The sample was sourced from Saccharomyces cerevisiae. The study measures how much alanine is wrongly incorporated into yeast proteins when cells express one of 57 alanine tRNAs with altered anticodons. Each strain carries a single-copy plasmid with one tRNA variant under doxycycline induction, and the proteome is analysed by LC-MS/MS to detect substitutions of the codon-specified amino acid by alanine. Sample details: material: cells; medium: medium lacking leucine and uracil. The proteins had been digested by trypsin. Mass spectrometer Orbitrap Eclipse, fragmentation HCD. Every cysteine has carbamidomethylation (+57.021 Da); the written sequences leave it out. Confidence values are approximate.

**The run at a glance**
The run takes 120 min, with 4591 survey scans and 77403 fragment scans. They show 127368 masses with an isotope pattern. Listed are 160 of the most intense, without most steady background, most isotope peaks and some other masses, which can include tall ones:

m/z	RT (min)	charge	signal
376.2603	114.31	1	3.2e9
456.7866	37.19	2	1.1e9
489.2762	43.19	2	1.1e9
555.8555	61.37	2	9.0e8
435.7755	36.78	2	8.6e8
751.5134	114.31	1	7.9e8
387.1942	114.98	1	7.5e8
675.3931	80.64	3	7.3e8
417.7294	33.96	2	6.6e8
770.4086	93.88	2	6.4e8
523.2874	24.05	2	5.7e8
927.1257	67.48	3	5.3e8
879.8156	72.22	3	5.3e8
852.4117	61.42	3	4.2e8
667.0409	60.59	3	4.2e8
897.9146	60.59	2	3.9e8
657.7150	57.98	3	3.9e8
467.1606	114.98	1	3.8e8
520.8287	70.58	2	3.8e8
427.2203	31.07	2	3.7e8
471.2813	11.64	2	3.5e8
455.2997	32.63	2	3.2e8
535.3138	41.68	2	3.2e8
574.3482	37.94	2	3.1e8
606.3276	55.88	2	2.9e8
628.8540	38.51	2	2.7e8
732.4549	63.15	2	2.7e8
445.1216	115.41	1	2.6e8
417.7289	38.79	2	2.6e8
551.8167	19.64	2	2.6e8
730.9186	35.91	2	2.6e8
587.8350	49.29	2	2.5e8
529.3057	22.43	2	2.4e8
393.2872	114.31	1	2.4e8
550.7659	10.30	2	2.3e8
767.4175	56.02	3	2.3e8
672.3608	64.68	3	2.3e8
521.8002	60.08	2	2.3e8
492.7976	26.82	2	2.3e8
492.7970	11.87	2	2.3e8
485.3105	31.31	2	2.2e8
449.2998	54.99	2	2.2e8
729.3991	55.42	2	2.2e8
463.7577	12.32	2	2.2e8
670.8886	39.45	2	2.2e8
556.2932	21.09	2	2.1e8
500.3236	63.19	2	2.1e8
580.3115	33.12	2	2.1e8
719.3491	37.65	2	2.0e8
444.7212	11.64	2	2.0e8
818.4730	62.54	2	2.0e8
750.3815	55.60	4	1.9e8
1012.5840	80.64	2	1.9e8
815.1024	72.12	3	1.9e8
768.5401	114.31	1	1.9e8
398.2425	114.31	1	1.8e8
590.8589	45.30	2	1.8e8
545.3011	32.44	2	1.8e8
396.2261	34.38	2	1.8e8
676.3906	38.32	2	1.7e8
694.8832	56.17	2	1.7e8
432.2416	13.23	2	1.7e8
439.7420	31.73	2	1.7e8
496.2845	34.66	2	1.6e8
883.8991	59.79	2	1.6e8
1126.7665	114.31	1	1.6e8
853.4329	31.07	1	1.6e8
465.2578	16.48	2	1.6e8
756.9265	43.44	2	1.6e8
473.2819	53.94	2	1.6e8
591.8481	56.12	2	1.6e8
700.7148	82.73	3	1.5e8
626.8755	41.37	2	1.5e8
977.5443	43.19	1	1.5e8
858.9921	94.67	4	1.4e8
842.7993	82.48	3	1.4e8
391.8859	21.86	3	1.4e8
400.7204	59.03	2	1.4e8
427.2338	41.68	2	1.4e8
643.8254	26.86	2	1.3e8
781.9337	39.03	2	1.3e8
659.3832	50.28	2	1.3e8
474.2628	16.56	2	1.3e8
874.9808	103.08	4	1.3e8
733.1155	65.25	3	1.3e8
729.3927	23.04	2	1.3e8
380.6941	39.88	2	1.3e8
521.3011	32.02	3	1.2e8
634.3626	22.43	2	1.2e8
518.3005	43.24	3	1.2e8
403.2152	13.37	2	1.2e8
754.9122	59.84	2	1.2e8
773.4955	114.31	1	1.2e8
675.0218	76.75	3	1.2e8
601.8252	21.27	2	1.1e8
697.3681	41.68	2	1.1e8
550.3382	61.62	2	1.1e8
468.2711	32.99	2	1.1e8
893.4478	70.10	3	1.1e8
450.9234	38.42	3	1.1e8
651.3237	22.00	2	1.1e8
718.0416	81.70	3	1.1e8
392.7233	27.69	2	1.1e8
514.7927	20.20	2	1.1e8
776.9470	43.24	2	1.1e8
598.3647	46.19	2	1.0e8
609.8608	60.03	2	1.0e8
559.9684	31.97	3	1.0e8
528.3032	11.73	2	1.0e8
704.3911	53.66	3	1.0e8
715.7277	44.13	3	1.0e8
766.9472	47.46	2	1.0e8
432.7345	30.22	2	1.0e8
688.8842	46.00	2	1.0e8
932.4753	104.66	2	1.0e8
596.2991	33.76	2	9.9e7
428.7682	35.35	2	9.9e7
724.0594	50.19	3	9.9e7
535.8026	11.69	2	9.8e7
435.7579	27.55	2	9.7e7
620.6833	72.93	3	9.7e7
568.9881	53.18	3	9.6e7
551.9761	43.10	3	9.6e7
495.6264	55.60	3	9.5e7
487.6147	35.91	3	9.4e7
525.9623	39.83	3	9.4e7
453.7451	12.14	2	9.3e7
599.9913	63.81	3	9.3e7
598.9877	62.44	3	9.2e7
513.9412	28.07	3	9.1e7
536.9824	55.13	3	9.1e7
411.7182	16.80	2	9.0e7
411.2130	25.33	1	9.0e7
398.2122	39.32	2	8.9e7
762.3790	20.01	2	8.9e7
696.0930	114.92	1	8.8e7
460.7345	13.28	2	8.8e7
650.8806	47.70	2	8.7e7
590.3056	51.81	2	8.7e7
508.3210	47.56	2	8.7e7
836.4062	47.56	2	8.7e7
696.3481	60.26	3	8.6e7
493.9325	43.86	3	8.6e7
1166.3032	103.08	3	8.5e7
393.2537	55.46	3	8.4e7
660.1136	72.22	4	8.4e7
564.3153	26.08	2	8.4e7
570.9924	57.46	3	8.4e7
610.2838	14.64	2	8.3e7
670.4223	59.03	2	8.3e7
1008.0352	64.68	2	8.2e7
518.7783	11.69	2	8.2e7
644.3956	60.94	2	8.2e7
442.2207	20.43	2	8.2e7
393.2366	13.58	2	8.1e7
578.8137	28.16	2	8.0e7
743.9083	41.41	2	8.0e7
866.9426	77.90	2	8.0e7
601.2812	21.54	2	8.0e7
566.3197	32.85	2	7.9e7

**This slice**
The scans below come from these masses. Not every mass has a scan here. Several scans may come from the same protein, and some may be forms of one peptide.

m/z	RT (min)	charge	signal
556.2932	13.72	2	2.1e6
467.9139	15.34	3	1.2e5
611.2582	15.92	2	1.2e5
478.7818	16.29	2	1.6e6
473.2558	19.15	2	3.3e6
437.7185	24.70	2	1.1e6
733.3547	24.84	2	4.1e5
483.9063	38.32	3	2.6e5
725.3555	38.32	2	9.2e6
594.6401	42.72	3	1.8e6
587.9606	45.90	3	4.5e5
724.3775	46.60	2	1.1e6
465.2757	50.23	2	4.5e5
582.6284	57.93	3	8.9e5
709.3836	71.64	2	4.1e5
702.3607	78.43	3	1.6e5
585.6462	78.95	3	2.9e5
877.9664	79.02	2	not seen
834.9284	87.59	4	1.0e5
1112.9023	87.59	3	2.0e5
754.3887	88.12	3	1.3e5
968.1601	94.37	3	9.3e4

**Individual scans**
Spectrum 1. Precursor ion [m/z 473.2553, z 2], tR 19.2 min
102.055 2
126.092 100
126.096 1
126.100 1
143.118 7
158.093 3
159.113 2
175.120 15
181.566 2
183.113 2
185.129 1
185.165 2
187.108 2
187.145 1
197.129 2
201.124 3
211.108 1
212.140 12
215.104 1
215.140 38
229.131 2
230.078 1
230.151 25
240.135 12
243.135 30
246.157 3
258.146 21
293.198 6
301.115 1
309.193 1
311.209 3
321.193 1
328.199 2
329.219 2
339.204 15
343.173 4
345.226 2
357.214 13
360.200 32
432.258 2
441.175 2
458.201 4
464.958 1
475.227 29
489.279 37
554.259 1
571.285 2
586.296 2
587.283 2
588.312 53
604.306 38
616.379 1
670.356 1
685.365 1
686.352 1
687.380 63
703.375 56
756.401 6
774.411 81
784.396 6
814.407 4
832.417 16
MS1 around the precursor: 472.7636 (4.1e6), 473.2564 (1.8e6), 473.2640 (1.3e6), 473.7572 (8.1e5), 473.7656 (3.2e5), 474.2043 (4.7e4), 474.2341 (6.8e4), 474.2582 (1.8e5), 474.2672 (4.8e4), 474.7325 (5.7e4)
ID: LEVDGSK(ac)R - 99%
Peak annotations:
102.055 2 immonium E
126.092 100 immonium K(ac)-NH3
126.096 1 ?
126.100 1 ?
143.118 7 immonium K(ac)
158.093 3 y1-NH3
159.113 2 ?
175.120 15 y1
181.566 2 ?
183.113 2 ?
185.129 1 ?
185.165 2 ?
187.108 2 ?
187.145 1 ?
197.129 2 ?
201.124 3 ?
211.108 1 ?
212.140 12 ?
215.104 1 ?
215.140 38 a2
229.131 2 ?
230.078 1 ?
230.151 25 ?
240.135 12 ?
243.135 30 b2
246.157 3 ?
258.146 21 ?
293.198 6 ?
301.115 1 ?
309.193 1 ?
311.209 3 ?
321.193 1 ?
328.199 2 y2-NH3
329.219 2 ?
339.204 15 ?
343.173 4 ?
345.226 2 y2
357.214 13 ?
360.200 32 ?
432.258 2 y3
441.175 2 ?
458.201 4 ?
464.958 1 ?
475.227 29 ?
489.279 37 y4
554.259 1 ?
571.285 2 ?
586.296 2 y5-H2O
587.283 2 y5-NH3
588.312 53 ?
604.306 38 y5
616.379 1 ?
670.356 1 ?
685.365 1 y6-H2O
686.352 1 y6-NH3
687.380 63 ?
703.375 56 y6
756.401 6 ?
774.411 81 ?
784.396 6 ?
814.407 4 y7-H2O
832.417 16 y7

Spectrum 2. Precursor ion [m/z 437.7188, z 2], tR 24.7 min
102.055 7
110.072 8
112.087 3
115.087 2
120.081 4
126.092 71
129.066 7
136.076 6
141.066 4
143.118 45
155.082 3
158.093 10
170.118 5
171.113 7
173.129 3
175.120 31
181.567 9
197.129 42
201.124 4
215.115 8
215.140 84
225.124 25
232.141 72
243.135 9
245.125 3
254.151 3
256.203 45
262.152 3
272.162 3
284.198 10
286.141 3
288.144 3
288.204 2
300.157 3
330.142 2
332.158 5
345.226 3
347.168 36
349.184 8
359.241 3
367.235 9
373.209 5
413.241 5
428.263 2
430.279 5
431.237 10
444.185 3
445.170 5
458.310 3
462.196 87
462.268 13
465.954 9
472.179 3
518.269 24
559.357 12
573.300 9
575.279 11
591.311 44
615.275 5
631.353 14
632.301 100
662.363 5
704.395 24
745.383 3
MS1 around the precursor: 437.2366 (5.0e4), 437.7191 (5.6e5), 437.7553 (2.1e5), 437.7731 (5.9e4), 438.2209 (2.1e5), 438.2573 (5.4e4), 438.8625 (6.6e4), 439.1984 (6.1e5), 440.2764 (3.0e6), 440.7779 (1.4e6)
ID: ELGIDDGR - 99%
Peak annotations:
102.055 7 a1
110.072 8 ?
112.087 3 immonium R-NH3
115.087 2 ?
120.081 4 ?
126.092 71 ?
129.066 7 ?
136.076 6 ?
141.066 4 ?
143.118 45 LG-CO internal
155.082 3 ?
158.093 10 y1-NH3
170.118 5 ?
171.113 7 LG internal
173.129 3 ?
175.120 31 y1
181.567 9 ?
197.129 42 ?
201.124 4 ?
215.115 8 y2-NH3
215.140 84 a2
225.124 25 b2-H2O
232.141 72 y2
243.135 9 b2
245.125 3 ?
254.151 3 ?
256.203 45 ?
262.152 3 ?
272.162 3 a3
284.198 10 LGI internal
286.141 3 GID internal
288.144 3 y5++
288.204 2 ?
300.157 3 b3
330.142 2 y3-NH3
332.158 5 ?
345.226 3 ?
347.168 36 y3
349.184 8 ?
359.241 3 ?
367.235 9 ?
373.209 5 ?
413.241 5 b4
428.263 2 ?
430.279 5 ?
431.237 10 ?
444.185 3 y4-H2O
445.170 5 y4-NH3
458.310 3 ?
462.196 87 y4
462.268 13 ?
465.954 9 ?
472.179 3 ?
518.269 24 ?
559.357 12 ?
573.300 9 ?
575.279 11 y5
591.311 44 ?
615.275 5 y6-NH3
631.353 14 ?
632.301 100 y6
662.363 5 ?
704.395 24 ?
745.383 3 y7

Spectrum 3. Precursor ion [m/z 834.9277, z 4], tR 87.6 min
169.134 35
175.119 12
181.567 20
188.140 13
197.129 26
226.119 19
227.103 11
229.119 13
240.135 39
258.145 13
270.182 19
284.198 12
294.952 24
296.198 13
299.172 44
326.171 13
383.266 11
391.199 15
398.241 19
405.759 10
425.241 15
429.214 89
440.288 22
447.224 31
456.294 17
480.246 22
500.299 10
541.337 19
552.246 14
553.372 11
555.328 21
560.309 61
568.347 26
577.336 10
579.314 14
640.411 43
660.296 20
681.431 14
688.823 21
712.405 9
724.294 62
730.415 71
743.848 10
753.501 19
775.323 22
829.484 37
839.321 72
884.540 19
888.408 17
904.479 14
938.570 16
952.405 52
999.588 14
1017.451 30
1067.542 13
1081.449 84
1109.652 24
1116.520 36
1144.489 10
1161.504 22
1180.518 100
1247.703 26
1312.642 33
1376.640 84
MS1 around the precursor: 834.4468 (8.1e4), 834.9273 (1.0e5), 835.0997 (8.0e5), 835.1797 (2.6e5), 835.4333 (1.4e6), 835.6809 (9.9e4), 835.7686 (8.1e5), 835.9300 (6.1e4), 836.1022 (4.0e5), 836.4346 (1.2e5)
ID: none found

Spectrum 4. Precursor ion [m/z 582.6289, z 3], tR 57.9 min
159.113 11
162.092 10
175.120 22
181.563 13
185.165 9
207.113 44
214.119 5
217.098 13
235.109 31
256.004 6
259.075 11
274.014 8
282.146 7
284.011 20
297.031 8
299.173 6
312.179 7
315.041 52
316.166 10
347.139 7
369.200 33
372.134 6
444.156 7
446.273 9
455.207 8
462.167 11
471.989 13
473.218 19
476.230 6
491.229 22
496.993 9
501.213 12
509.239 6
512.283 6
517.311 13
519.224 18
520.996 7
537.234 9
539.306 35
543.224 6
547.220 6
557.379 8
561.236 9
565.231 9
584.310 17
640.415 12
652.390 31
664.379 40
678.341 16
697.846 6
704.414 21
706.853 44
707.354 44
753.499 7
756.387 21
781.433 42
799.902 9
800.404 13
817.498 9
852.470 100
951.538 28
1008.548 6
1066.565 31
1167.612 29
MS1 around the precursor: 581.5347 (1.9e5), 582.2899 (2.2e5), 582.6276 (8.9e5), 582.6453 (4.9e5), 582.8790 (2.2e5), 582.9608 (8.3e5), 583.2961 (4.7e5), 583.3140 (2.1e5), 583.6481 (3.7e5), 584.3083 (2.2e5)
ID: FSVGGMTDVAEIK(ac)GHR - 99%
Peak annotations:
159.113 11 ?
162.092 10 ?
175.120 22 y1
181.563 13 ?
185.165 9 ?
207.113 44 a2
214.119 5 VGG internal
217.098 13 b2-H2O
235.109 31 b2
256.004 6 ?
259.075 11 ?
274.014 8 ?
282.146 7 ?
284.011 20 ?
297.031 8 ?
299.173 6 ?
312.179 7 y2
315.041 52 ?
316.166 10 b3-H2O
347.139 7 GGMT internal
369.200 33 y3
372.134 6 ?
444.156 7 ?
446.273 9 ?
455.207 8 ?
462.167 11 ?
471.989 13 ?
473.218 19 ?
476.230 6 ?
491.229 22 ?
496.993 9 ?
501.213 12 ?
509.239 6 ?
512.283 6 ?
517.311 13 ?
519.224 18 ?
520.996 7 ?
537.234 9 ?
539.306 35 y4
543.224 6 ?
547.220 6 ?
557.379 8 ?
561.236 9 ?
565.231 9 ?
584.310 17 y10++
640.415 12 ?
652.390 31 y5
664.379 40 ?
678.341 16 y12++
697.846 6 y13-H2O++
704.414 21 ?
706.853 44 y13++
707.354 44 y13++ isotope
753.499 7 ?
756.387 21 y14++
781.433 42 y6
799.902 9 y15++
800.404 13 y15++ isotope
817.498 9 ?
852.470 100 y7
951.538 28 y8
1008.548 6 ?
1066.565 31 y9
1167.612 29 y10

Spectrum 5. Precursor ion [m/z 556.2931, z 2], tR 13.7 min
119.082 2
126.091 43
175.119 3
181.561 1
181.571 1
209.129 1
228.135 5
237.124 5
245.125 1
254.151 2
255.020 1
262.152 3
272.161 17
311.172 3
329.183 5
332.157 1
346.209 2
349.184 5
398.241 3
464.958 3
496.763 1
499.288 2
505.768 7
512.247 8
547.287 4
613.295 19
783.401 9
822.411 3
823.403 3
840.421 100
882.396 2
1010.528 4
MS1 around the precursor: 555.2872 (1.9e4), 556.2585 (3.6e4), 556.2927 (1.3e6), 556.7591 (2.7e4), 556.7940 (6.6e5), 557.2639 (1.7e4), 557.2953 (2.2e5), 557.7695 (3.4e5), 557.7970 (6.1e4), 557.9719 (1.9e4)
ID: TK(ac)GK(ac)TYSSR - 90%
Peak annotations:
119.082 2 ?
126.091 43 immonium K(ac)-NH3
175.119 3 y1
181.561 1 ?
181.571 1 ?
209.129 1 ?
228.135 5 K(ac)G internal
237.124 5 ?
245.125 1 y2-NH3
254.151 2 b2-H2O
255.020 1 ?
262.152 3 y2
272.161 17 b2
311.172 3 b3-H2O
329.183 5 b3
332.157 1 y3-NH3
346.209 2 ?
349.184 5 y3
398.241 3 K(ac)GK(ac) internal
464.958 3 ?
496.763 1 y8-H2O++
499.288 2 b4
505.768 7 y8++
512.247 8 y4
547.287 4 p-H2O++
613.295 19 y5
783.401 9 y6
822.411 3 y7-H2O
823.403 3 y7-NH3
840.421 100 y7
882.396 2 ?
1010.528 4 y8

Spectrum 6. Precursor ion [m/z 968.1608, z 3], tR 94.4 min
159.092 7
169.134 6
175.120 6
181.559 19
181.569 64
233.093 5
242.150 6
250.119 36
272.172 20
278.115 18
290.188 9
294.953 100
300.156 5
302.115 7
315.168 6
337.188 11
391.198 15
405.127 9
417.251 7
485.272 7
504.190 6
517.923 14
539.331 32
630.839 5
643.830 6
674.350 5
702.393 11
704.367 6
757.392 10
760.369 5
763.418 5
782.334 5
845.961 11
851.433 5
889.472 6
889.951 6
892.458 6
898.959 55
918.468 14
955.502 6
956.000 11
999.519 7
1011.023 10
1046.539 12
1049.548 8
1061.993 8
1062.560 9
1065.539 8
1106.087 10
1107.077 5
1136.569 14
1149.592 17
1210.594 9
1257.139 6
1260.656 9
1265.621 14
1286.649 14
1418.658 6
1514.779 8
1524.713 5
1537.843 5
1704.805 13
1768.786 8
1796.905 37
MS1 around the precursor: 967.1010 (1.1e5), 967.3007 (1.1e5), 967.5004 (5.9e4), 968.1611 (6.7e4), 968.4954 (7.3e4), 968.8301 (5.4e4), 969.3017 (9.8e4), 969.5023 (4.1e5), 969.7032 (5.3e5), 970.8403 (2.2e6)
ID: NYLDWLTSIPWGK(ac)HSK(ac)EQYSIPR - 80%; alternatively another sequence or form - 20%
Peak annotations:
159.092 7 immonium W
169.134 6 ?
175.120 6 y1
181.559 19 ?
181.569 64 ?
233.093 5 ?
242.150 6 ?
250.119 36 a2
272.172 20 y2
278.115 18 b2
290.188 9 ?
294.953 100 ?
300.156 5 ?
302.115 7 ?
315.168 6 ?
337.188 11 ?
391.198 15 b3
405.127 9 ?
417.251 7 ?
485.272 7 ?
504.190 6 ?
517.923 14 ?
539.331 32 ?
630.839 5 ?
643.830 6 y10++
674.350 5 ?
702.393 11 ?
704.367 6 ?
757.392 10 y12++
760.369 5 ?
763.418 5 y6
782.334 5 ?
845.961 11 ?
851.433 5 ?
889.472 6 ?
889.951 6 y14-H2O++
892.458 6 y7
898.959 55 y14++
918.468 14 ?
955.502 6 y15++
956.000 11 y15++ isotope
999.519 7 ?
1011.023 10 ?
1046.539 12 ?
1049.548 8 y17++
1061.993 8 ?
1062.560 9 y8
1065.539 8 ?
1106.087 10 y18++
1107.077 5 ?
1136.569 14 ?
1149.592 17 y9
1210.594 9 ?
1257.139 6 ?
1260.656 9 ?
1265.621 14 ?
1286.649 14 y10
1418.658 6 ?
1514.779 8 ?
1524.713 5 ?
1537.843 5 ?
1704.805 13 ?
1768.786 8 ?
1796.905 37 y14

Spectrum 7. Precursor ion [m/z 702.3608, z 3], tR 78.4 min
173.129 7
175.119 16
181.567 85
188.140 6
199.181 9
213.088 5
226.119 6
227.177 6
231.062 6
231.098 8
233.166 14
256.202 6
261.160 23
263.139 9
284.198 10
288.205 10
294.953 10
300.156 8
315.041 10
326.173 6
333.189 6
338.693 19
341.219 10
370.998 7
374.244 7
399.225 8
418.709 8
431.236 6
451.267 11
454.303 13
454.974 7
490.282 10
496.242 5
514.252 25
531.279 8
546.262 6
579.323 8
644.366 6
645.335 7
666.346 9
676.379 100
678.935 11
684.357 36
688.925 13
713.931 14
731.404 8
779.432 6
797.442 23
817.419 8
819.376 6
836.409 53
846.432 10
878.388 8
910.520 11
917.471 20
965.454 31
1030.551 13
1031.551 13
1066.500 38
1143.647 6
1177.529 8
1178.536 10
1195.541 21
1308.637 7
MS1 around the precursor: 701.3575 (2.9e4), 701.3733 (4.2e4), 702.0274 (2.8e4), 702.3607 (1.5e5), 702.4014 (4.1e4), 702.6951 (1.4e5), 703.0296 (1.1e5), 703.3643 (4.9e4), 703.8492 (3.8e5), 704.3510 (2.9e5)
ID: none found

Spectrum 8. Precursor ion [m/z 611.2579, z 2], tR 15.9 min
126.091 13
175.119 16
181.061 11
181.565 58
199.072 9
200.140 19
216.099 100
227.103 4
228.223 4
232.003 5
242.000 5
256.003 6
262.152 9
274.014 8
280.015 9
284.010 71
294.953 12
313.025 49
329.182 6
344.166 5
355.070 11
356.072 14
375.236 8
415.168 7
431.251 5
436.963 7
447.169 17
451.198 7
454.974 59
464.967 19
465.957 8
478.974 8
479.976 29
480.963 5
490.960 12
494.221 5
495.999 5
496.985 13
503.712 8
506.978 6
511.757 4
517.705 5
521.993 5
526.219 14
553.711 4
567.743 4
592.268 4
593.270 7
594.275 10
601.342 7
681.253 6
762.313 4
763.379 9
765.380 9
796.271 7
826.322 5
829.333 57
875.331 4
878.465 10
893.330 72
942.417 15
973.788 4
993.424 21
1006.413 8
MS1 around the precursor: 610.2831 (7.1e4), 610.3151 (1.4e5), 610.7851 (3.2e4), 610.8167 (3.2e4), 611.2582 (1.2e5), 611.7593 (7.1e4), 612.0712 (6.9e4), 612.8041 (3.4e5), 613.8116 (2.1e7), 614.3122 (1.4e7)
ID: SQLPDDDEM(ox)R - 99%
Peak annotations:
126.091 13 ?
175.119 16 y1
181.061 11 ?
181.565 58 ?
199.072 9 b2-NH3
200.140 19 ?
216.099 100 b2
227.103 4 ?
228.223 4 ?
232.003 5 ?
242.000 5 ?
256.003 6 ?
262.152 9 ?
274.014 8 ?
280.015 9 ?
284.010 71 ?
294.953 12 ?
313.025 49 ?
329.182 6 b3
344.166 5 ?
355.070 11 ?
356.072 14 ?
375.236 8 ?
415.168 7 y7-CH4SO++
431.251 5 ?
436.963 7 ?
447.169 17 y7++
451.198 7 y3
454.974 59 ?
464.967 19 ?
465.957 8 ?
478.974 8 ?
479.976 29 ?
480.963 5 ?
490.960 12 ?
494.221 5 ?
495.999 5 ?
496.985 13 ?
503.712 8 y8++
506.978 6 ?
511.757 4 ?
517.705 5 ?
521.993 5 ?
526.219 14 ?
553.711 4 ?
567.743 4 y9++
592.268 4 ?
593.270 7 ?
594.275 10 ?
601.342 7 ?
681.253 6 y5
762.313 4 ?
763.379 9 ?
765.380 9 ?
796.271 7 y6
826.322 5 ?
829.333 57 y7-CH4SO
875.331 4 ?
878.465 10 ?
893.330 72 y7
942.417 15 y8-CH4SO
973.788 4 ?
993.424 21 ?
1006.413 8 y8

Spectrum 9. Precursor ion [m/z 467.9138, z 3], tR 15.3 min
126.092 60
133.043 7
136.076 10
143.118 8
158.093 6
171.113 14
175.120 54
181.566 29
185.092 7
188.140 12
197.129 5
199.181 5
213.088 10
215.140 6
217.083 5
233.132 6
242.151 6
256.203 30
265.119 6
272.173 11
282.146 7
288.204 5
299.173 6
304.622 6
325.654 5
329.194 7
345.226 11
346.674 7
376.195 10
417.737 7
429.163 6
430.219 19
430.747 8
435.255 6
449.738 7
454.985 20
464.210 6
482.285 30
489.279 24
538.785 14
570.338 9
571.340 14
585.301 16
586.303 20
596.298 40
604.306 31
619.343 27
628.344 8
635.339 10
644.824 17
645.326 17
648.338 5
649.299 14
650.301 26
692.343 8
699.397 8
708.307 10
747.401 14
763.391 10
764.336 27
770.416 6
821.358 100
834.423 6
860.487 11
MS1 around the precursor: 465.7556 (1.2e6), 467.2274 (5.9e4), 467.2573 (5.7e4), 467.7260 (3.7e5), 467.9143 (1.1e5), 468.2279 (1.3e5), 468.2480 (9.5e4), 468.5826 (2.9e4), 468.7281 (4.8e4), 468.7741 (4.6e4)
ID: IPDSELQHHK(ac)R - 99%
Peak annotations:
126.092 60 immonium K(ac)-NH3
133.043 7 ?
136.076 10 ?
143.118 8 immonium K(ac)
158.093 6 y1-NH3
171.113 14 ?
175.120 54 y1
181.566 29 ?
185.092 7 ?
188.140 12 ?
197.129 5 ?
199.181 5 ?
213.088 10 ?
215.140 6 ?
217.083 5 ?
233.132 6 y3-NH3++
242.151 6 ?
256.203 30 ?
265.119 6 ?
272.173 11 ?
282.146 7 ?
288.204 5 ?
299.173 6 ?
304.622 6 ?
325.654 5 ?
329.194 7 ?
345.226 11 y2
346.674 7 ?
376.195 10 ?
417.737 7 ?
429.163 6 PDSE internal
430.219 19 y10+++
430.747 8 y6++
435.255 6 ?
449.738 7 ?
454.985 20 ?
464.210 6 ?
482.285 30 y3
489.279 24 ?
538.785 14 y8++
570.338 9 ?
571.340 14 ?
585.301 16 ?
586.303 20 ?
596.298 40 y9++
604.306 31 ?
619.343 27 y4
628.344 8 ?
635.339 10 ?
644.824 17 y10++
645.326 17 y10++ isotope
648.338 5 ?
649.299 14 ?
650.301 26 ?
692.343 8 ?
699.397 8 ?
708.307 10 ?
747.401 14 y5
763.391 10 ?
764.336 27 ?
770.416 6 ?
821.358 100 ?
834.423 6 ?
860.487 11 y6
Probable second peptide in the scan: IGCDINSR, charge 2, m/z 467.73; its peaks: b2 171.113, y3 376.195, y4 489.279, y5 604.306, y6 764.336, y7 821.358

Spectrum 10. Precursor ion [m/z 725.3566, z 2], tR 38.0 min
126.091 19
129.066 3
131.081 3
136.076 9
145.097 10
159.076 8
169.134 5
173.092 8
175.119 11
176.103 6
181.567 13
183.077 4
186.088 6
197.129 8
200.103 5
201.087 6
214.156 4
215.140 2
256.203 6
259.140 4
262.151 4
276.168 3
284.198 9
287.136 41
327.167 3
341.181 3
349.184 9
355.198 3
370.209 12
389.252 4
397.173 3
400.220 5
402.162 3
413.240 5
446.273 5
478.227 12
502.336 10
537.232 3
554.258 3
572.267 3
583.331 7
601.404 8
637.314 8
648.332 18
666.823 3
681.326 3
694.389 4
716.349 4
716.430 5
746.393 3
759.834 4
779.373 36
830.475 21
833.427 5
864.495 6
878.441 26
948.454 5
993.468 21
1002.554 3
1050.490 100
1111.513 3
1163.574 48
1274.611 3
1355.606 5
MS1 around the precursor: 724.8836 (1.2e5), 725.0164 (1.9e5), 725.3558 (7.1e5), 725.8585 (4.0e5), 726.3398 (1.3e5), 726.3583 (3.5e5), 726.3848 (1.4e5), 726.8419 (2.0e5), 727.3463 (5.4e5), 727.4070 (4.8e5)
ID: TGQLGDVMK(ac)ESSR - 99%
Peak annotations:
126.091 19 immonium K(ac)-NH3
129.066 3 ?
131.081 3 a2
136.076 9 ?
145.097 10 ?
159.076 8 b2
169.134 5 ?
173.092 8 ?
175.119 11 y1
176.103 6 ?
181.567 13 ?
183.077 4 ?
186.088 6 GQ internal
197.129 8 ?
200.103 5 ?
201.087 6 ?
214.156 4 ?
215.140 2 ?
256.203 6 ?
259.140 4 a3
262.151 4 y2
276.168 3 ?
284.198 9 ?
287.136 41 b3
327.167 3 ?
341.181 3 ?
349.184 9 y3
355.198 3 ?
370.209 12 ?
389.252 4 ?
397.173 3 ?
400.220 5 b4
402.162 3 ?
413.240 5 ?
446.273 5 ?
478.227 12 y4
502.336 10 ?
537.232 3 ?
554.258 3 b6-H2O
572.267 3 b6
583.331 7 ?
601.404 8 ?
637.314 8 y11-H2O++
648.332 18 y5
666.823 3 ?
681.326 3 ?
694.389 4 ?
716.349 4 p-H2O++
716.430 5 ?
746.393 3 ?
759.834 4 ?
779.373 36 y6
830.475 21 ?
833.427 5 ?
864.495 6 ?
878.441 26 y7
948.454 5 ?
993.468 21 y8
1002.554 3 ?
1050.490 100 y9
1111.513 3 ?
1163.574 48 y10
1274.611 3 y11-NH3
1355.606 5 ?

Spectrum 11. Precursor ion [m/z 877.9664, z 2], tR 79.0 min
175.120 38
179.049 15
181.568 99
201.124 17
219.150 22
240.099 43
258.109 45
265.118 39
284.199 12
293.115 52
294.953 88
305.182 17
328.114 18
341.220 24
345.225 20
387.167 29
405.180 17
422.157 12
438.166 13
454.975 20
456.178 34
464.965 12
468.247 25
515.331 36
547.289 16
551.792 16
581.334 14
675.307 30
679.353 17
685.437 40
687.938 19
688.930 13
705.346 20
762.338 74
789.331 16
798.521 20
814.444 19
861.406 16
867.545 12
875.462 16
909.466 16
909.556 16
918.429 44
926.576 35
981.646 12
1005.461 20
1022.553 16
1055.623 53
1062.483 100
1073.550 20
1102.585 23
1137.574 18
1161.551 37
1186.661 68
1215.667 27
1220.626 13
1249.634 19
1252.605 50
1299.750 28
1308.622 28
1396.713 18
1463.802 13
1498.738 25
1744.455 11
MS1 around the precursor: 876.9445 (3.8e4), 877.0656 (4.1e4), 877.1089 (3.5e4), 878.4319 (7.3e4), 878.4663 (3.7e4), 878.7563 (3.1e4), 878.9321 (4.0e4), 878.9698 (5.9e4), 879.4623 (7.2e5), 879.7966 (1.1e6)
ID: EYYLMEQLK(ac)GIK(ac)R - 90%
Peak annotations:
175.120 38 y1
179.049 15 ?
181.568 99 ?
201.124 17 ?
219.150 22 ?
240.099 43 ?
258.109 45 ?
265.118 39 a2
284.199 12 ?
293.115 52 b2
294.953 88 ?
305.182 17 ?
328.114 18 ?
341.220 24 LK(ac)G internal
345.225 20 y2
387.167 29 ?
405.180 17 ?
422.157 12 ?
438.166 13 b3-H2O
454.975 20 ?
456.178 34 b3
464.965 12 ?
468.247 25 ?
515.331 36 y4
547.289 16 ?
551.792 16 ?
581.334 14 ?
675.307 30 ?
679.353 17 ?
685.437 40 y5
687.938 19 ?
688.930 13 ?
705.346 20 ?
762.338 74 ?
789.331 16 ?
798.521 20 y6
814.444 19 ?
861.406 16 ?
867.545 12 ?
875.462 16 ?
909.466 16 ?
909.556 16 y7-NH3
918.429 44 ?
926.576 35 y7
981.646 12 ?
1005.461 20 ?
1022.553 16 ?
1055.623 53 y8
1062.483 100 ?
1073.550 20 ?
1102.585 23 ?
1137.574 18 ?
1161.551 37 ?
1186.661 68 y9
1215.667 27 ?
1220.626 13 ?
1249.634 19 ?
1252.605 50 ?
1299.750 28 y10
1308.622 28 ?
1396.713 18 ?
1463.802 13 ?
1498.738 25 ?
1744.455 11 ?

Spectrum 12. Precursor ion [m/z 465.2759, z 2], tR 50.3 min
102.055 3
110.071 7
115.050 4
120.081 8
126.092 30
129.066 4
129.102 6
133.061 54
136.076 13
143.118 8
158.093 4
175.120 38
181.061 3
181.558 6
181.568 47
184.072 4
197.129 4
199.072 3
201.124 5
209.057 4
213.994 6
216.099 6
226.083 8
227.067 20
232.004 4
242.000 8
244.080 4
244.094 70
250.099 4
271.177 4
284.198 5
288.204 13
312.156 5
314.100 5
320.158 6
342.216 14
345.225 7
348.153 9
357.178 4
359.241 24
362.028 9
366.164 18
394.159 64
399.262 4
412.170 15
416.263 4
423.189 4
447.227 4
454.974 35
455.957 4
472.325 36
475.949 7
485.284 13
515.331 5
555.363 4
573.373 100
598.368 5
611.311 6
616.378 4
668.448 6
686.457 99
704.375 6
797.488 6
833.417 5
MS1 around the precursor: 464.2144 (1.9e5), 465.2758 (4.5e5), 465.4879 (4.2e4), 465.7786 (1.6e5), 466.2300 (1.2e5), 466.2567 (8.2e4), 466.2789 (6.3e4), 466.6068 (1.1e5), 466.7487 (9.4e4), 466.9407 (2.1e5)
ID: DQLTLALR - 99%
Peak annotations:
102.055 3 ?
110.071 7 ?
115.050 4 ?
120.081 8 ?
126.092 30 ?
129.066 4 ?
129.102 6 ?
133.061 54 ?
136.076 13 ?
143.118 8 ?
158.093 4 y1-NH3
175.120 38 y1
181.061 3 ?
181.558 6 ?
181.568 47 ?
184.072 4 ?
197.129 4 ?
199.072 3 ?
201.124 5 ?
209.057 4 ?
213.994 6 ?
216.099 6 a2
226.083 8 b2-H2O
227.067 20 b2-NH3
232.004 4 ?
242.000 8 ?
244.080 4 ?
244.094 70 b2
250.099 4 ?
271.177 4 y2-NH3
284.198 5 ?
288.204 13 y2
312.156 5 ?
314.100 5 ?
320.158 6 ?
342.216 14 y3-NH3
345.225 7 ?
348.153 9 ?
357.178 4 b3
359.241 24 y3
362.028 9 ?
366.164 18 ?
394.159 64 ?
399.262 4 LTLA internal
412.170 15 ?
416.263 4 ?
423.189 4 ?
447.227 4 ?
454.974 35 ?
455.957 4 ?
472.325 36 y4
475.949 7 ?
485.284 13 ?
515.331 5 ?
555.363 4 y5-H2O
573.373 100 y5
598.368 5 ?
611.311 6 ?
616.378 4 ?
668.448 6 y6-H2O
686.457 99 y6
704.375 6 ?
797.488 6 y7-NH3
833.417 5 ?

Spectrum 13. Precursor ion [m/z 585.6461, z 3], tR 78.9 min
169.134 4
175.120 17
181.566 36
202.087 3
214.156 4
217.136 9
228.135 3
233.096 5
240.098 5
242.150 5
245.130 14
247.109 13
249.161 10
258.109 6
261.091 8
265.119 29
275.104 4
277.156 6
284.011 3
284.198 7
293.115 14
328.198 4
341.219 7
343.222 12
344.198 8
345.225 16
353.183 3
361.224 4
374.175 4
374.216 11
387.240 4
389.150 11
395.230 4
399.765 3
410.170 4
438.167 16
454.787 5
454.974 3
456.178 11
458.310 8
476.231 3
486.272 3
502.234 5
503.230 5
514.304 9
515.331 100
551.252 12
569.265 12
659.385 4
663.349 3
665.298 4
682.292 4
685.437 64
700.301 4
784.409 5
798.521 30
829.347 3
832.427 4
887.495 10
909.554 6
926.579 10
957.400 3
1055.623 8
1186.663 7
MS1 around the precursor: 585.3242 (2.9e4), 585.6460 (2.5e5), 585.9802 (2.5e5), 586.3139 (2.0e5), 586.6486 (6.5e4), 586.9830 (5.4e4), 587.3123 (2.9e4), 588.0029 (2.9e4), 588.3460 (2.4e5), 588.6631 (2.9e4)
The same neutral mass as scan 11, in a different charge state and at about the same time. The peaks in common include that scan's y1, y2, y4, y5, y6, y7, y8 and y9.
ID: EYYLMEQLK(ac)GIK(ac)R - 90%
Peak annotations:
169.134 4 ?
175.120 17 y1
181.566 36 ?
202.087 3 ?
214.156 4 QL-CO internal
217.136 9 ?
228.135 3 K(ac)G internal
233.096 5 ME-CO internal
240.098 5 EQ-H2O internal
242.150 5 QL internal
245.130 14 ?
247.109 13 ?
249.161 10 YL-CO internal
258.109 6 EQ internal
261.091 8 ME internal
265.119 29 a2
275.104 4 b2-H2O
277.156 6 YL internal
284.011 3 ?
284.198 7 LK(ac) internal
293.115 14 b2
328.198 4 y2-NH3
341.219 7 LK(ac)G internal
343.222 12 y5++
344.198 8 ?
345.225 16 y2
353.183 3 ?
361.224 4 ?
374.175 4 LME internal
374.216 11 ?
387.240 4 ?
389.150 11 MEQ internal
395.230 4 ?
399.765 3 y6++
410.170 4 ?
438.167 16 b3-H2O
454.787 5 ?
454.974 3 ?
456.178 11 b3
458.310 8 y3
476.231 3 ?
486.272 3 ?
502.234 5 LMEQ internal
503.230 5 ?
514.304 9 ?
515.331 100 y4
551.252 12 b4-H2O
569.265 12 b4
659.385 4 ?
663.349 3 ?
665.298 4 ?
682.292 4 b5-H2O
685.437 64 y5
700.301 4 b5
784.409 5 ?
798.521 30 y6
829.347 3 b6
832.427 4 ?
887.495 10 ?
909.554 6 y7-NH3
926.579 10 y7
957.400 3 b7
1055.623 8 y8
1186.663 7 y9

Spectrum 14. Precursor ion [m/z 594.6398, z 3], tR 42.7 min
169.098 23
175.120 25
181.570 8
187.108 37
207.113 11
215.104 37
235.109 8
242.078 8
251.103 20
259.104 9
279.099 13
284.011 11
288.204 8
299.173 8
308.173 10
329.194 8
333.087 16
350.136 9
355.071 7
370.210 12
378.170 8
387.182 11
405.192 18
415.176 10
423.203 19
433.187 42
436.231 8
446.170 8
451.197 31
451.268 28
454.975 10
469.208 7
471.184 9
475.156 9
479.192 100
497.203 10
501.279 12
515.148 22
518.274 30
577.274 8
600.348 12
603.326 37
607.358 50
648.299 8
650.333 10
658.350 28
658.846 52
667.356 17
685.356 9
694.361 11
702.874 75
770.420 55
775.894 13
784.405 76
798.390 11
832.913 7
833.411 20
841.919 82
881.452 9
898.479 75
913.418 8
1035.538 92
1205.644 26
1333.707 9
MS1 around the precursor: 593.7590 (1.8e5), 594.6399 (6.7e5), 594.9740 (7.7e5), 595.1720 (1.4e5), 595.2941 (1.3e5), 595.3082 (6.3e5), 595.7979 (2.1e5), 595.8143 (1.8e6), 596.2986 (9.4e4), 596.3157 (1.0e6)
ID: VDYAQK(ac)HQYGVYIR - 99%
Peak annotations:
169.098 23 ?
175.120 25 y1
181.570 8 ?
187.108 37 a2
207.113 11 YA-CO internal
215.104 37 b2
235.109 8 YA internal
242.078 8 ?
251.103 20 DY-CO internal
259.104 9 ?
279.099 13 DY internal
284.011 11 ?
288.204 8 y2
299.173 8 QK(ac) internal
308.173 10 K(ac)H internal
329.194 8 ?
333.087 16 ?
350.136 9 DYA internal
355.071 7 ?
370.210 12 AQK(ac) internal
378.170 8 b3
387.182 11 ?
405.192 18 ?
415.176 10 ?
423.203 19 ?
433.187 42 ?
436.231 8 QK(ac)H internal
446.170 8 ?
451.197 31 ?
451.268 28 y3
454.975 10 ?
469.208 7 ?
471.184 9 ?
475.156 9 ?
479.192 100 ?
497.203 10 ?
501.279 12 ?
515.148 22 ?
518.274 30 y8++
577.274 8 ?
600.348 12 ?
603.326 37 y9++
607.358 50 y5
648.299 8 ?
650.333 10 ?
658.350 28 ?
658.846 52 y10-NH3++
667.356 17 y10++
685.356 9 ?
694.361 11 y11-NH3++
702.874 75 y11++
770.420 55 y6
775.894 13 y12-NH3++
784.405 76 y12++
798.390 11 ?
832.913 7 y13-H2O++
833.411 20 y13-NH3++
841.919 82 y13++
881.452 9 y7-NH3
898.479 75 y7
913.418 8 ?
1035.538 92 y8
1205.644 26 y9
1333.707 9 y10

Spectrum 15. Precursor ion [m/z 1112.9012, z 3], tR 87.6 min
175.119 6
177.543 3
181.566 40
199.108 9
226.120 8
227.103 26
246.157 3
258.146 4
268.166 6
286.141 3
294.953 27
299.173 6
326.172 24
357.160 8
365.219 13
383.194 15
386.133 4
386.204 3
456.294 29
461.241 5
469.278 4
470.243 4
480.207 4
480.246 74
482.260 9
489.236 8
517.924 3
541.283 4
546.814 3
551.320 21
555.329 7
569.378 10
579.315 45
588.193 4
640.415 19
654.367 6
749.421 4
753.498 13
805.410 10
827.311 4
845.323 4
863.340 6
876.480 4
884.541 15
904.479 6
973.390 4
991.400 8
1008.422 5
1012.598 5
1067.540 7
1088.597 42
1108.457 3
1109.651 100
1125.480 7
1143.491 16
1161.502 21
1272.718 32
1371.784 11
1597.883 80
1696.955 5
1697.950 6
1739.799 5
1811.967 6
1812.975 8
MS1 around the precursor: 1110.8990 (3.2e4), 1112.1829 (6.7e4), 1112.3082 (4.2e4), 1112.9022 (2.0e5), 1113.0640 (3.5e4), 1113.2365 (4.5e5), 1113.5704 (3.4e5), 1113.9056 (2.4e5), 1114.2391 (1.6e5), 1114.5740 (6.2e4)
ID: SDSGDGSSK(ac)QK(ac)PPK(ac)DVPEVYPQMLALPIAR - 90%
Peak annotations:
175.119 6 y1
177.543 3 ?
181.566 40 ?
199.108 9 PE-CO internal
226.120 8 PQ internal
227.103 26 PE internal
246.157 3 y2
258.146 4 SK(ac) internal
268.166 6 K(ac)P internal
286.141 3 K(ac)D internal
294.953 27 ?
299.173 6 K(ac)Q internal
326.172 24 VPE internal
357.160 8 PQM internal
365.219 13 K(ac)PP internal
383.194 15 PK(ac)D internal
386.133 4 ?
386.204 3 SK(ac)Q internal
456.294 29 y4
461.241 5 ?
469.278 4 K(ac)QK(ac) internal
470.243 4 PQML internal
480.207 4 ?
480.246 74 PPK(ac)D internal
482.260 9 PK(ac)DV internal
489.236 8 PEVY internal
517.924 3 ?
541.283 4 PQMLA internal
546.814 3 y10-NH3++
551.320 21 ?
555.329 7 y10++
569.378 10 y5
579.315 45 PPK(ac)DV internal
588.193 4 b7-H2O
640.415 19 y6
654.367 6 PQMLAL internal
749.421 4 ?
753.498 13 y7
805.410 10 ?
827.311 4 ?
845.323 4 b9-H2O
863.340 6 b9
876.480 4 ?
884.541 15 y8
904.479 6 ?
973.390 4 b10-H2O
991.400 8 b10
1008.422 5 ?
1012.598 5 y9
1067.540 7 ?
1088.597 42 y19++
1108.457 3 ?
1109.651 100 y10
1125.480 7 ?
1143.491 16 b11-H2O
1161.502 21 b11
1272.718 32 y11
1371.784 11 y12
1597.883 80 y14
1696.955 5 y15
1697.950 6 y15 isotope
1739.799 5 b16
1811.967 6 y16
1812.975 8 y16 isotope

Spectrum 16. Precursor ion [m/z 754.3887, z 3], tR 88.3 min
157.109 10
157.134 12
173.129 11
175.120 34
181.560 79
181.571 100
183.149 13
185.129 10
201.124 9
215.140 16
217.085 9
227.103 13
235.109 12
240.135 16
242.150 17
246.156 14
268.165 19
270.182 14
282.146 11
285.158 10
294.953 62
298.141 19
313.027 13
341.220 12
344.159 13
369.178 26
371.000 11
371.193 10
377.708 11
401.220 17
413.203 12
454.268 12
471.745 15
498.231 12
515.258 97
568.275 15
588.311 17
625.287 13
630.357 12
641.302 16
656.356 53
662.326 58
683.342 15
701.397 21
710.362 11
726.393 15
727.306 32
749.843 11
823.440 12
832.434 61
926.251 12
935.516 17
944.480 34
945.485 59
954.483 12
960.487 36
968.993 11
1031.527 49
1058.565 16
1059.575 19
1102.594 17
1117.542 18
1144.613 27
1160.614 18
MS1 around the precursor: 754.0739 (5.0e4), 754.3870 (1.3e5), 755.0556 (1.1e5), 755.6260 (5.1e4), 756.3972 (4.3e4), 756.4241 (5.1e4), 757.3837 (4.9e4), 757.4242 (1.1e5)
ID: LAYSFAK(ac)MYLAQK(ac)FPENR - 90%
Peak annotations:
157.109 10 y1-H2O
157.134 12 a2
173.129 11 ?
175.120 34 y1
181.560 79 ?
181.571 100 ?
183.149 13 ?
185.129 10 b2
201.124 9 ?
215.140 16 ?
217.085 9 ?
227.103 13 ?
235.109 12 ?
240.135 16 ?
242.150 17 ?
246.156 14 ?
268.165 19 ?
270.182 14 ?
282.146 11 ?
285.158 10 ?
294.953 62 ?
298.141 19 ?
313.027 13 ?
341.220 12 ?
344.159 13 ?
369.178 26 ?
371.000 11 ?
371.193 10 ?
377.708 11 ?
401.220 17 ?
413.203 12 ?
454.268 12 ?
471.745 15 y7-H2O++
498.231 12 y4-NH3
515.258 97 y4
568.275 15 ?
588.311 17 ?
625.287 13 ?
630.357 12 ?
641.302 16 ?
656.356 53 ?
662.326 58 y5
683.342 15 ?
701.397 21 ?
710.362 11 ?
726.393 15 ?
727.306 32 ?
749.843 11 ?
823.440 12 b7
832.434 61 y6
926.251 12 ?
935.516 17 ?
944.480 34 ?
945.485 59 ?
954.483 12 b8
960.487 36 y7
968.993 11 ?
1031.527 49 y8
1058.565 16 ?
1059.575 19 ?
1102.594 17 ?
1117.542 18 b9
1144.613 27 y9
1160.614 18 ?

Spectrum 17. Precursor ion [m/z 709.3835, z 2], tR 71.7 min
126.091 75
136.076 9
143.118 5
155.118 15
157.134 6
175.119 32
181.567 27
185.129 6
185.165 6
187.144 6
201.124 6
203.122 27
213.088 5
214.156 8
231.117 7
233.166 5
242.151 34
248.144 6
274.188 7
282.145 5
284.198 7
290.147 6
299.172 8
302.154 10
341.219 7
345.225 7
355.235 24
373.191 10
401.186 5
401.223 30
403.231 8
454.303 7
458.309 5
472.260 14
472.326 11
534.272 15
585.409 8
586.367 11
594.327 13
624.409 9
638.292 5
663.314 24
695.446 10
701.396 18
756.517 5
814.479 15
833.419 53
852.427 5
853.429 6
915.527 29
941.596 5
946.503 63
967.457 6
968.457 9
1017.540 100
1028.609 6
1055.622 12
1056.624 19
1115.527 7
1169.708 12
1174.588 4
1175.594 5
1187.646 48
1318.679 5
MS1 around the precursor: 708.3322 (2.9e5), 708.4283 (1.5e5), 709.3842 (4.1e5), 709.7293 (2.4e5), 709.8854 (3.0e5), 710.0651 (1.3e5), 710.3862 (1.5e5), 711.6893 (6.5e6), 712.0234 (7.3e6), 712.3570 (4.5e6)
ID: VMK(ac)AIK(ac)EMLDR - 90%
Peak annotations:
126.091 75 immonium K(ac)-NH3
136.076 9 ?
143.118 5 immonium K(ac)
155.118 15 ?
157.134 6 AI-CO internal
175.119 32 y1
181.567 27 ?
185.129 6 AI internal
185.165 6 ?
187.144 6 ?
201.124 6 ?
203.122 27 a2
213.088 5 ?
214.156 8 K(ac)A-CO internal
231.117 7 b2
233.166 5 ?
242.151 34 K(ac)A internal
248.144 6 ?
274.188 7 ?
282.145 5 ?
284.198 7 IK(ac) internal
290.147 6 y2
299.172 8 ?
302.154 10 MK(ac) internal
341.219 7 ?
345.225 7 ?
355.235 24 K(ac)AI internal
373.191 10 MK(ac)A internal
401.186 5 ?
401.223 30 b3
403.231 8 y3
454.303 7 ?
458.309 5 ?
472.260 14 b4
472.326 11 ?
534.272 15 y4
585.409 8 ?
586.367 11 ?
594.327 13 y9++
624.409 9 ?
638.292 5 ?
663.314 24 y5
695.446 10 ?
701.396 18 ?
756.517 5 ?
814.479 15 ?
833.419 53 y6
852.427 5 ?
853.429 6 ?
915.527 29 ?
941.596 5 ?
946.503 63 y7
967.457 6 ?
968.457 9 ?
1017.540 100 y8
1028.609 6 ?
1055.622 12 ?
1056.624 19 ?
1115.527 7 ?
1169.708 12 ?
1174.588 4 ?
1175.594 5 ?
1187.646 48 y9
1318.679 5 y10

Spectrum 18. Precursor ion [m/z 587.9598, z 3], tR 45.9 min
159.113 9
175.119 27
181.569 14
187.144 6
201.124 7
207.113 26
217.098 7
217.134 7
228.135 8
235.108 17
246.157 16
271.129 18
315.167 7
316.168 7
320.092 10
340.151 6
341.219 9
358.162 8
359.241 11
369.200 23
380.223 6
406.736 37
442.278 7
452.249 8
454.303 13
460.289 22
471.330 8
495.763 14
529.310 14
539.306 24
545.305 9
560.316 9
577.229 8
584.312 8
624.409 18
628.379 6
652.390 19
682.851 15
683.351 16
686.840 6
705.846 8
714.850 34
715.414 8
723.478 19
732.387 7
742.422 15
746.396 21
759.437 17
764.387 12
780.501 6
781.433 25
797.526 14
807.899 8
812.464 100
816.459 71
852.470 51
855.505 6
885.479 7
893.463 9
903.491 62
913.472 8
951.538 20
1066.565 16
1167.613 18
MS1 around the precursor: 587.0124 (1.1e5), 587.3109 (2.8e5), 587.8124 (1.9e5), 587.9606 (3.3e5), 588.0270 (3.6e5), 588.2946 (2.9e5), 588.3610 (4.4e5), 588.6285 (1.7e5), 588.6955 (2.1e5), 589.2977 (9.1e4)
Relative to scan 4, the neutral mass is about 15.99 Da heavier. Shared peaks include that scan's y4, y5, y6, y7, y8, y9, y10 and y10++. Shifted by that mass, divided by the ion's charge: scan 4's y13++ to 714.850, y14++ to 764.387, y15++ to 807.899.
ID: FSVGGM(ox)TDVAEIK(ac)GHR - 99%
Peak annotations:
159.113 9 ?
175.119 27 y1
181.569 14 ?
187.144 6 ?
201.124 7 ?
207.113 26 a2
217.098 7 b2-H2O
217.134 7 ?
228.135 8 ?
235.108 17 b2
246.157 16 ?
271.129 18 ?
315.167 7 ?
316.168 7 b3-H2O
320.092 10 ?
340.151 6 ?
341.219 9 IK(ac)G internal
358.162 8 ?
359.241 11 ?
369.200 23 y3
380.223 6 ?
406.736 37 ?
442.278 7 ?
452.249 8 ?
454.303 13 ?
460.289 22 ?
471.330 8 ?
495.763 14 ?
529.310 14 ?
539.306 24 y4
545.305 9 ?
560.316 9 ?
577.229 8 ?
584.312 8 y10++
624.409 18 ?
628.379 6 ?
652.390 19 y5
682.851 15 y13-CH4SO++
683.351 16 y13-CH4SO++ isotope
686.840 6 ?
705.846 8 y13-H2O++
714.850 34 y13++
715.414 8 ?
723.478 19 ?
732.387 7 y14-CH4SO++
742.422 15 ?
746.396 21 ?
759.437 17 ?
764.387 12 y14++
780.501 6 ?
781.433 25 y6
797.526 14 ?
807.899 8 y15++
812.464 100 ?
816.459 71 ?
852.470 51 y7
855.505 6 ?
885.479 7 ?
893.463 9 ?
903.491 62 ?
913.472 8 ?
951.538 20 y8
1066.565 16 y9
1167.613 18 y10

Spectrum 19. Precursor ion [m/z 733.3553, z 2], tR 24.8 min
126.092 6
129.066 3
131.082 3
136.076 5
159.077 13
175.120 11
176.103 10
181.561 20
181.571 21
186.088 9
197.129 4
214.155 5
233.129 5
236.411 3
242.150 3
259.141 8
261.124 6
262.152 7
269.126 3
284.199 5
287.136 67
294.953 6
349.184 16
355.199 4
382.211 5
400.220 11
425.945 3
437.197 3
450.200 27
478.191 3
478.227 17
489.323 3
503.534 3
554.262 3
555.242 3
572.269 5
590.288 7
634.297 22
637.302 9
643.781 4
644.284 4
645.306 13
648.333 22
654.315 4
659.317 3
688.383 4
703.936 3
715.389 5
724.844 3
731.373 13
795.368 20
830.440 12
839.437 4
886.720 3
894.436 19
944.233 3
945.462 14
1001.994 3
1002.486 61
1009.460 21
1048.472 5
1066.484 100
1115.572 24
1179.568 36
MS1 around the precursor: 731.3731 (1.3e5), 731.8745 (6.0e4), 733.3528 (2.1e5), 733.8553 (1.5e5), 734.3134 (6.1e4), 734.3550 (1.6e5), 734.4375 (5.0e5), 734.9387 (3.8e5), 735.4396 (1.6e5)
Against scan 10, this peptide measures about 16.00 Da heavier. The peaks in common include scan 10's b3, b4, b6, y1, y2, y3, y4 and y5. Moved by the same mass: scan 10's y6 to 795.368, y7 to 894.436, y8 to 1009.460, y9 to 1066.484, y10 to 1179.568.
ID: TGQLGDVM(ox)K(ac)ESSR - 99%
Peak annotations:
126.092 6 immonium K(ac)-NH3
129.066 3 ?
131.082 3 a2
136.076 5 ?
159.077 13 b2
175.120 11 y1
176.103 10 ?
181.561 20 ?
181.571 21 ?
186.088 9 GQ internal
197.129 4 ?
214.155 5 QL-CO internal
233.129 5 ?
236.411 3 ?
242.150 3 QL internal
259.141 8 a3
261.124 6 ?
262.152 7 y2
269.126 3 b3-H2O
284.199 5 ?
287.136 67 b3
294.953 6 ?
349.184 16 y3
355.199 4 ?
382.211 5 b4-H2O
400.220 11 b4
425.945 3 ?
437.197 3 ?
450.200 27 ?
478.191 3 ?
478.227 17 y4
489.323 3 ?
503.534 3 ?
554.262 3 b6-H2O
555.242 3 b6-NH3
572.269 5 b6
590.288 7 y10++
634.297 22 ?
637.302 9 ?
643.781 4 ?
644.284 4 ?
645.306 13 ?
648.333 22 y5
654.315 4 y11++
659.317 3 ?
688.383 4 ?
703.936 3 ?
715.389 5 ?
724.844 3 p-NH3++
731.373 13 y6-CH4SO
795.368 20 y6
830.440 12 y7-CH4SO
839.437 4 ?
886.720 3 ?
894.436 19 y7
944.233 3 ?
945.462 14 y8-CH4SO
1001.994 3 ?
1002.486 61 y9-CH4SO
1009.460 21 y8
1048.472 5 y9-H2O
1066.484 100 y9
1115.572 24 y10-CH4SO
1179.568 36 y10

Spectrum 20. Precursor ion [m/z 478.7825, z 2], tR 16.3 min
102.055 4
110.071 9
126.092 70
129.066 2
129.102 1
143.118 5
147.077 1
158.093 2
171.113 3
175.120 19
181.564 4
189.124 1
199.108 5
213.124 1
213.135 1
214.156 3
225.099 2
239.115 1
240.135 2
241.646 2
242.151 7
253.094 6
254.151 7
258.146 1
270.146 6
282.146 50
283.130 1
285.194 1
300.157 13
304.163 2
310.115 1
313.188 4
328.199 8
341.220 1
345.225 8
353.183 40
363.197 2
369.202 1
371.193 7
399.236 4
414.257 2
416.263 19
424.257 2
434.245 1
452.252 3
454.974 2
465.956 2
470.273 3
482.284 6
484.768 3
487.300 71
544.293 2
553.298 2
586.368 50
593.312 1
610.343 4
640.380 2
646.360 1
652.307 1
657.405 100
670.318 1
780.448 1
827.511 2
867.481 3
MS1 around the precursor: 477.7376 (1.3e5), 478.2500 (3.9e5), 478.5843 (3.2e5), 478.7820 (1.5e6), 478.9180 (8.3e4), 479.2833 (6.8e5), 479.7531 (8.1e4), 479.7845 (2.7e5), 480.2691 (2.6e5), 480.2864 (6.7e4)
ID: EK(ac)AVAAK(ac)R - 90%
Peak annotations:
102.055 4 a1
110.071 9 ?
126.092 70 immonium K(ac)-NH3
129.066 2 ?
129.102 1 ?
143.118 5 immonium K(ac)
147.077 1 ?
158.093 2 y1-NH3
171.113 3 AV internal
175.120 19 y1
181.564 4 ?
189.124 1 ?
199.108 5 ?
213.124 1 ?
213.135 1 ?
214.156 3 K(ac)A-CO internal
225.099 2 ?
239.115 1 ?
240.135 2 ?
241.646 2 ?
242.151 7 K(ac)A internal
253.094 6 ?
254.151 7 ?
258.146 1 ?
270.146 6 ?
282.146 50 b2-H2O
283.130 1 b2-NH3
285.194 1 ?
300.157 13 b2
304.163 2 ?
310.115 1 ?
313.188 4 AAK(ac) internal
328.199 8 y2-NH3
341.220 1 K(ac)AV internal
345.225 8 y2
353.183 40 b3-H2O
363.197 2 ?
369.202 1 ?
371.193 7 b3
399.236 4 y3-NH3
414.257 2 y7++
416.263 19 y3
424.257 2 ?
434.245 1 ?
452.252 3 b4-H2O
454.974 2 ?
465.956 2 ?
470.273 3 p-NH3++
482.284 6 ?
484.768 3 ?
487.300 71 y4
544.293 2 ?
553.298 2 ?
586.368 50 y5
593.312 1 ?
610.343 4 ?
640.380 2 y6-NH3
646.360 1 ?
652.307 1 ?
657.405 100 y6
670.318 1 ?
780.448 1 ?
827.511 2 y7
867.481 3 ?

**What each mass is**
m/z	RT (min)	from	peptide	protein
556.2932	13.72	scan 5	TK(ac)GK(ac)TYSSR	MNN11
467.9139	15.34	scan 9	IPDSELQHHK(ac)R	PIM1
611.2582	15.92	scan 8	SQLPDDDEM(ox)R	ATF1
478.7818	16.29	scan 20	EK(ac)AVAAK(ac)R	PIM1
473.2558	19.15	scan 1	LEVDGSK(ac)R	MNN11
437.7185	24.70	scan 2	ELGIDDGR	PIM1
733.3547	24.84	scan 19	TGQLGDVM(ox)K(ac)ESSR	PIM1
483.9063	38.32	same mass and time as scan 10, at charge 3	TGQLGDVMK(ac)ESSR	PIM1
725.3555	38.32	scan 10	TGQLGDVMK(ac)ESSR	PIM1
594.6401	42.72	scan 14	VDYAQK(ac)HQYGVYIR	MNN11
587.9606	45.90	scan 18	FSVGGM(ox)TDVAEIK(ac)GHR	PIM1
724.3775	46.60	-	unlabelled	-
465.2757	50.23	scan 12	DQLTLALR	ATF1
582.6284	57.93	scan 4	FSVGGMTDVAEIK(ac)GHR	PIM1
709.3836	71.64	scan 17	VMK(ac)AIK(ac)EMLDR	PIM1
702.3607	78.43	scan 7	unlabelled	-
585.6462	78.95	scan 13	EYYLMEQLK(ac)GIK(ac)R	PIM1
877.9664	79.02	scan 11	EYYLMEQLK(ac)GIK(ac)R	PIM1
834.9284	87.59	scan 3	unlabelled	-
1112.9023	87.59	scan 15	SDSGDGSSK(ac)QK(ac)PPK(ac)DVPEVYPQMLALPIAR	PIM1
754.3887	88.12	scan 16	LAYSFAK(ac)MYLAQK(ac)FPENR	PIM1
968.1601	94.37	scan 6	NYLDWLTSIPWGK(ac)HSK(ac)EQYSIPR (uncertain)	PIM1, if the peptide is right

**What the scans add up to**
- Scans 1, 5 and 14: 3 peptides of Probable alpha-1,6-mannosyltransferase MNN11 (MNN11, P46985). These scans cover residues 7-15, 107-114 and 184-197 of its 422 residues.
- Scans 2, 4, 9, 10, 11, 13, 15, 16, 17, 18, 19 and 20: 9 peptides of Lon protease homolog, mitochondrial (PIM1, P36775). These scans cover residues 160-189, 207-217, 334-344, 503-523, 656-671, 963-993 and 1057-1064 of its 1133 residues. Scan 6 may belong here too.
- Scans 8 and 12: 2 peptides of Alcohol O-acetyltransferase 1 (ATF1, P40353). These scans cover residues 61-68 and 353-362 of its 525 residues.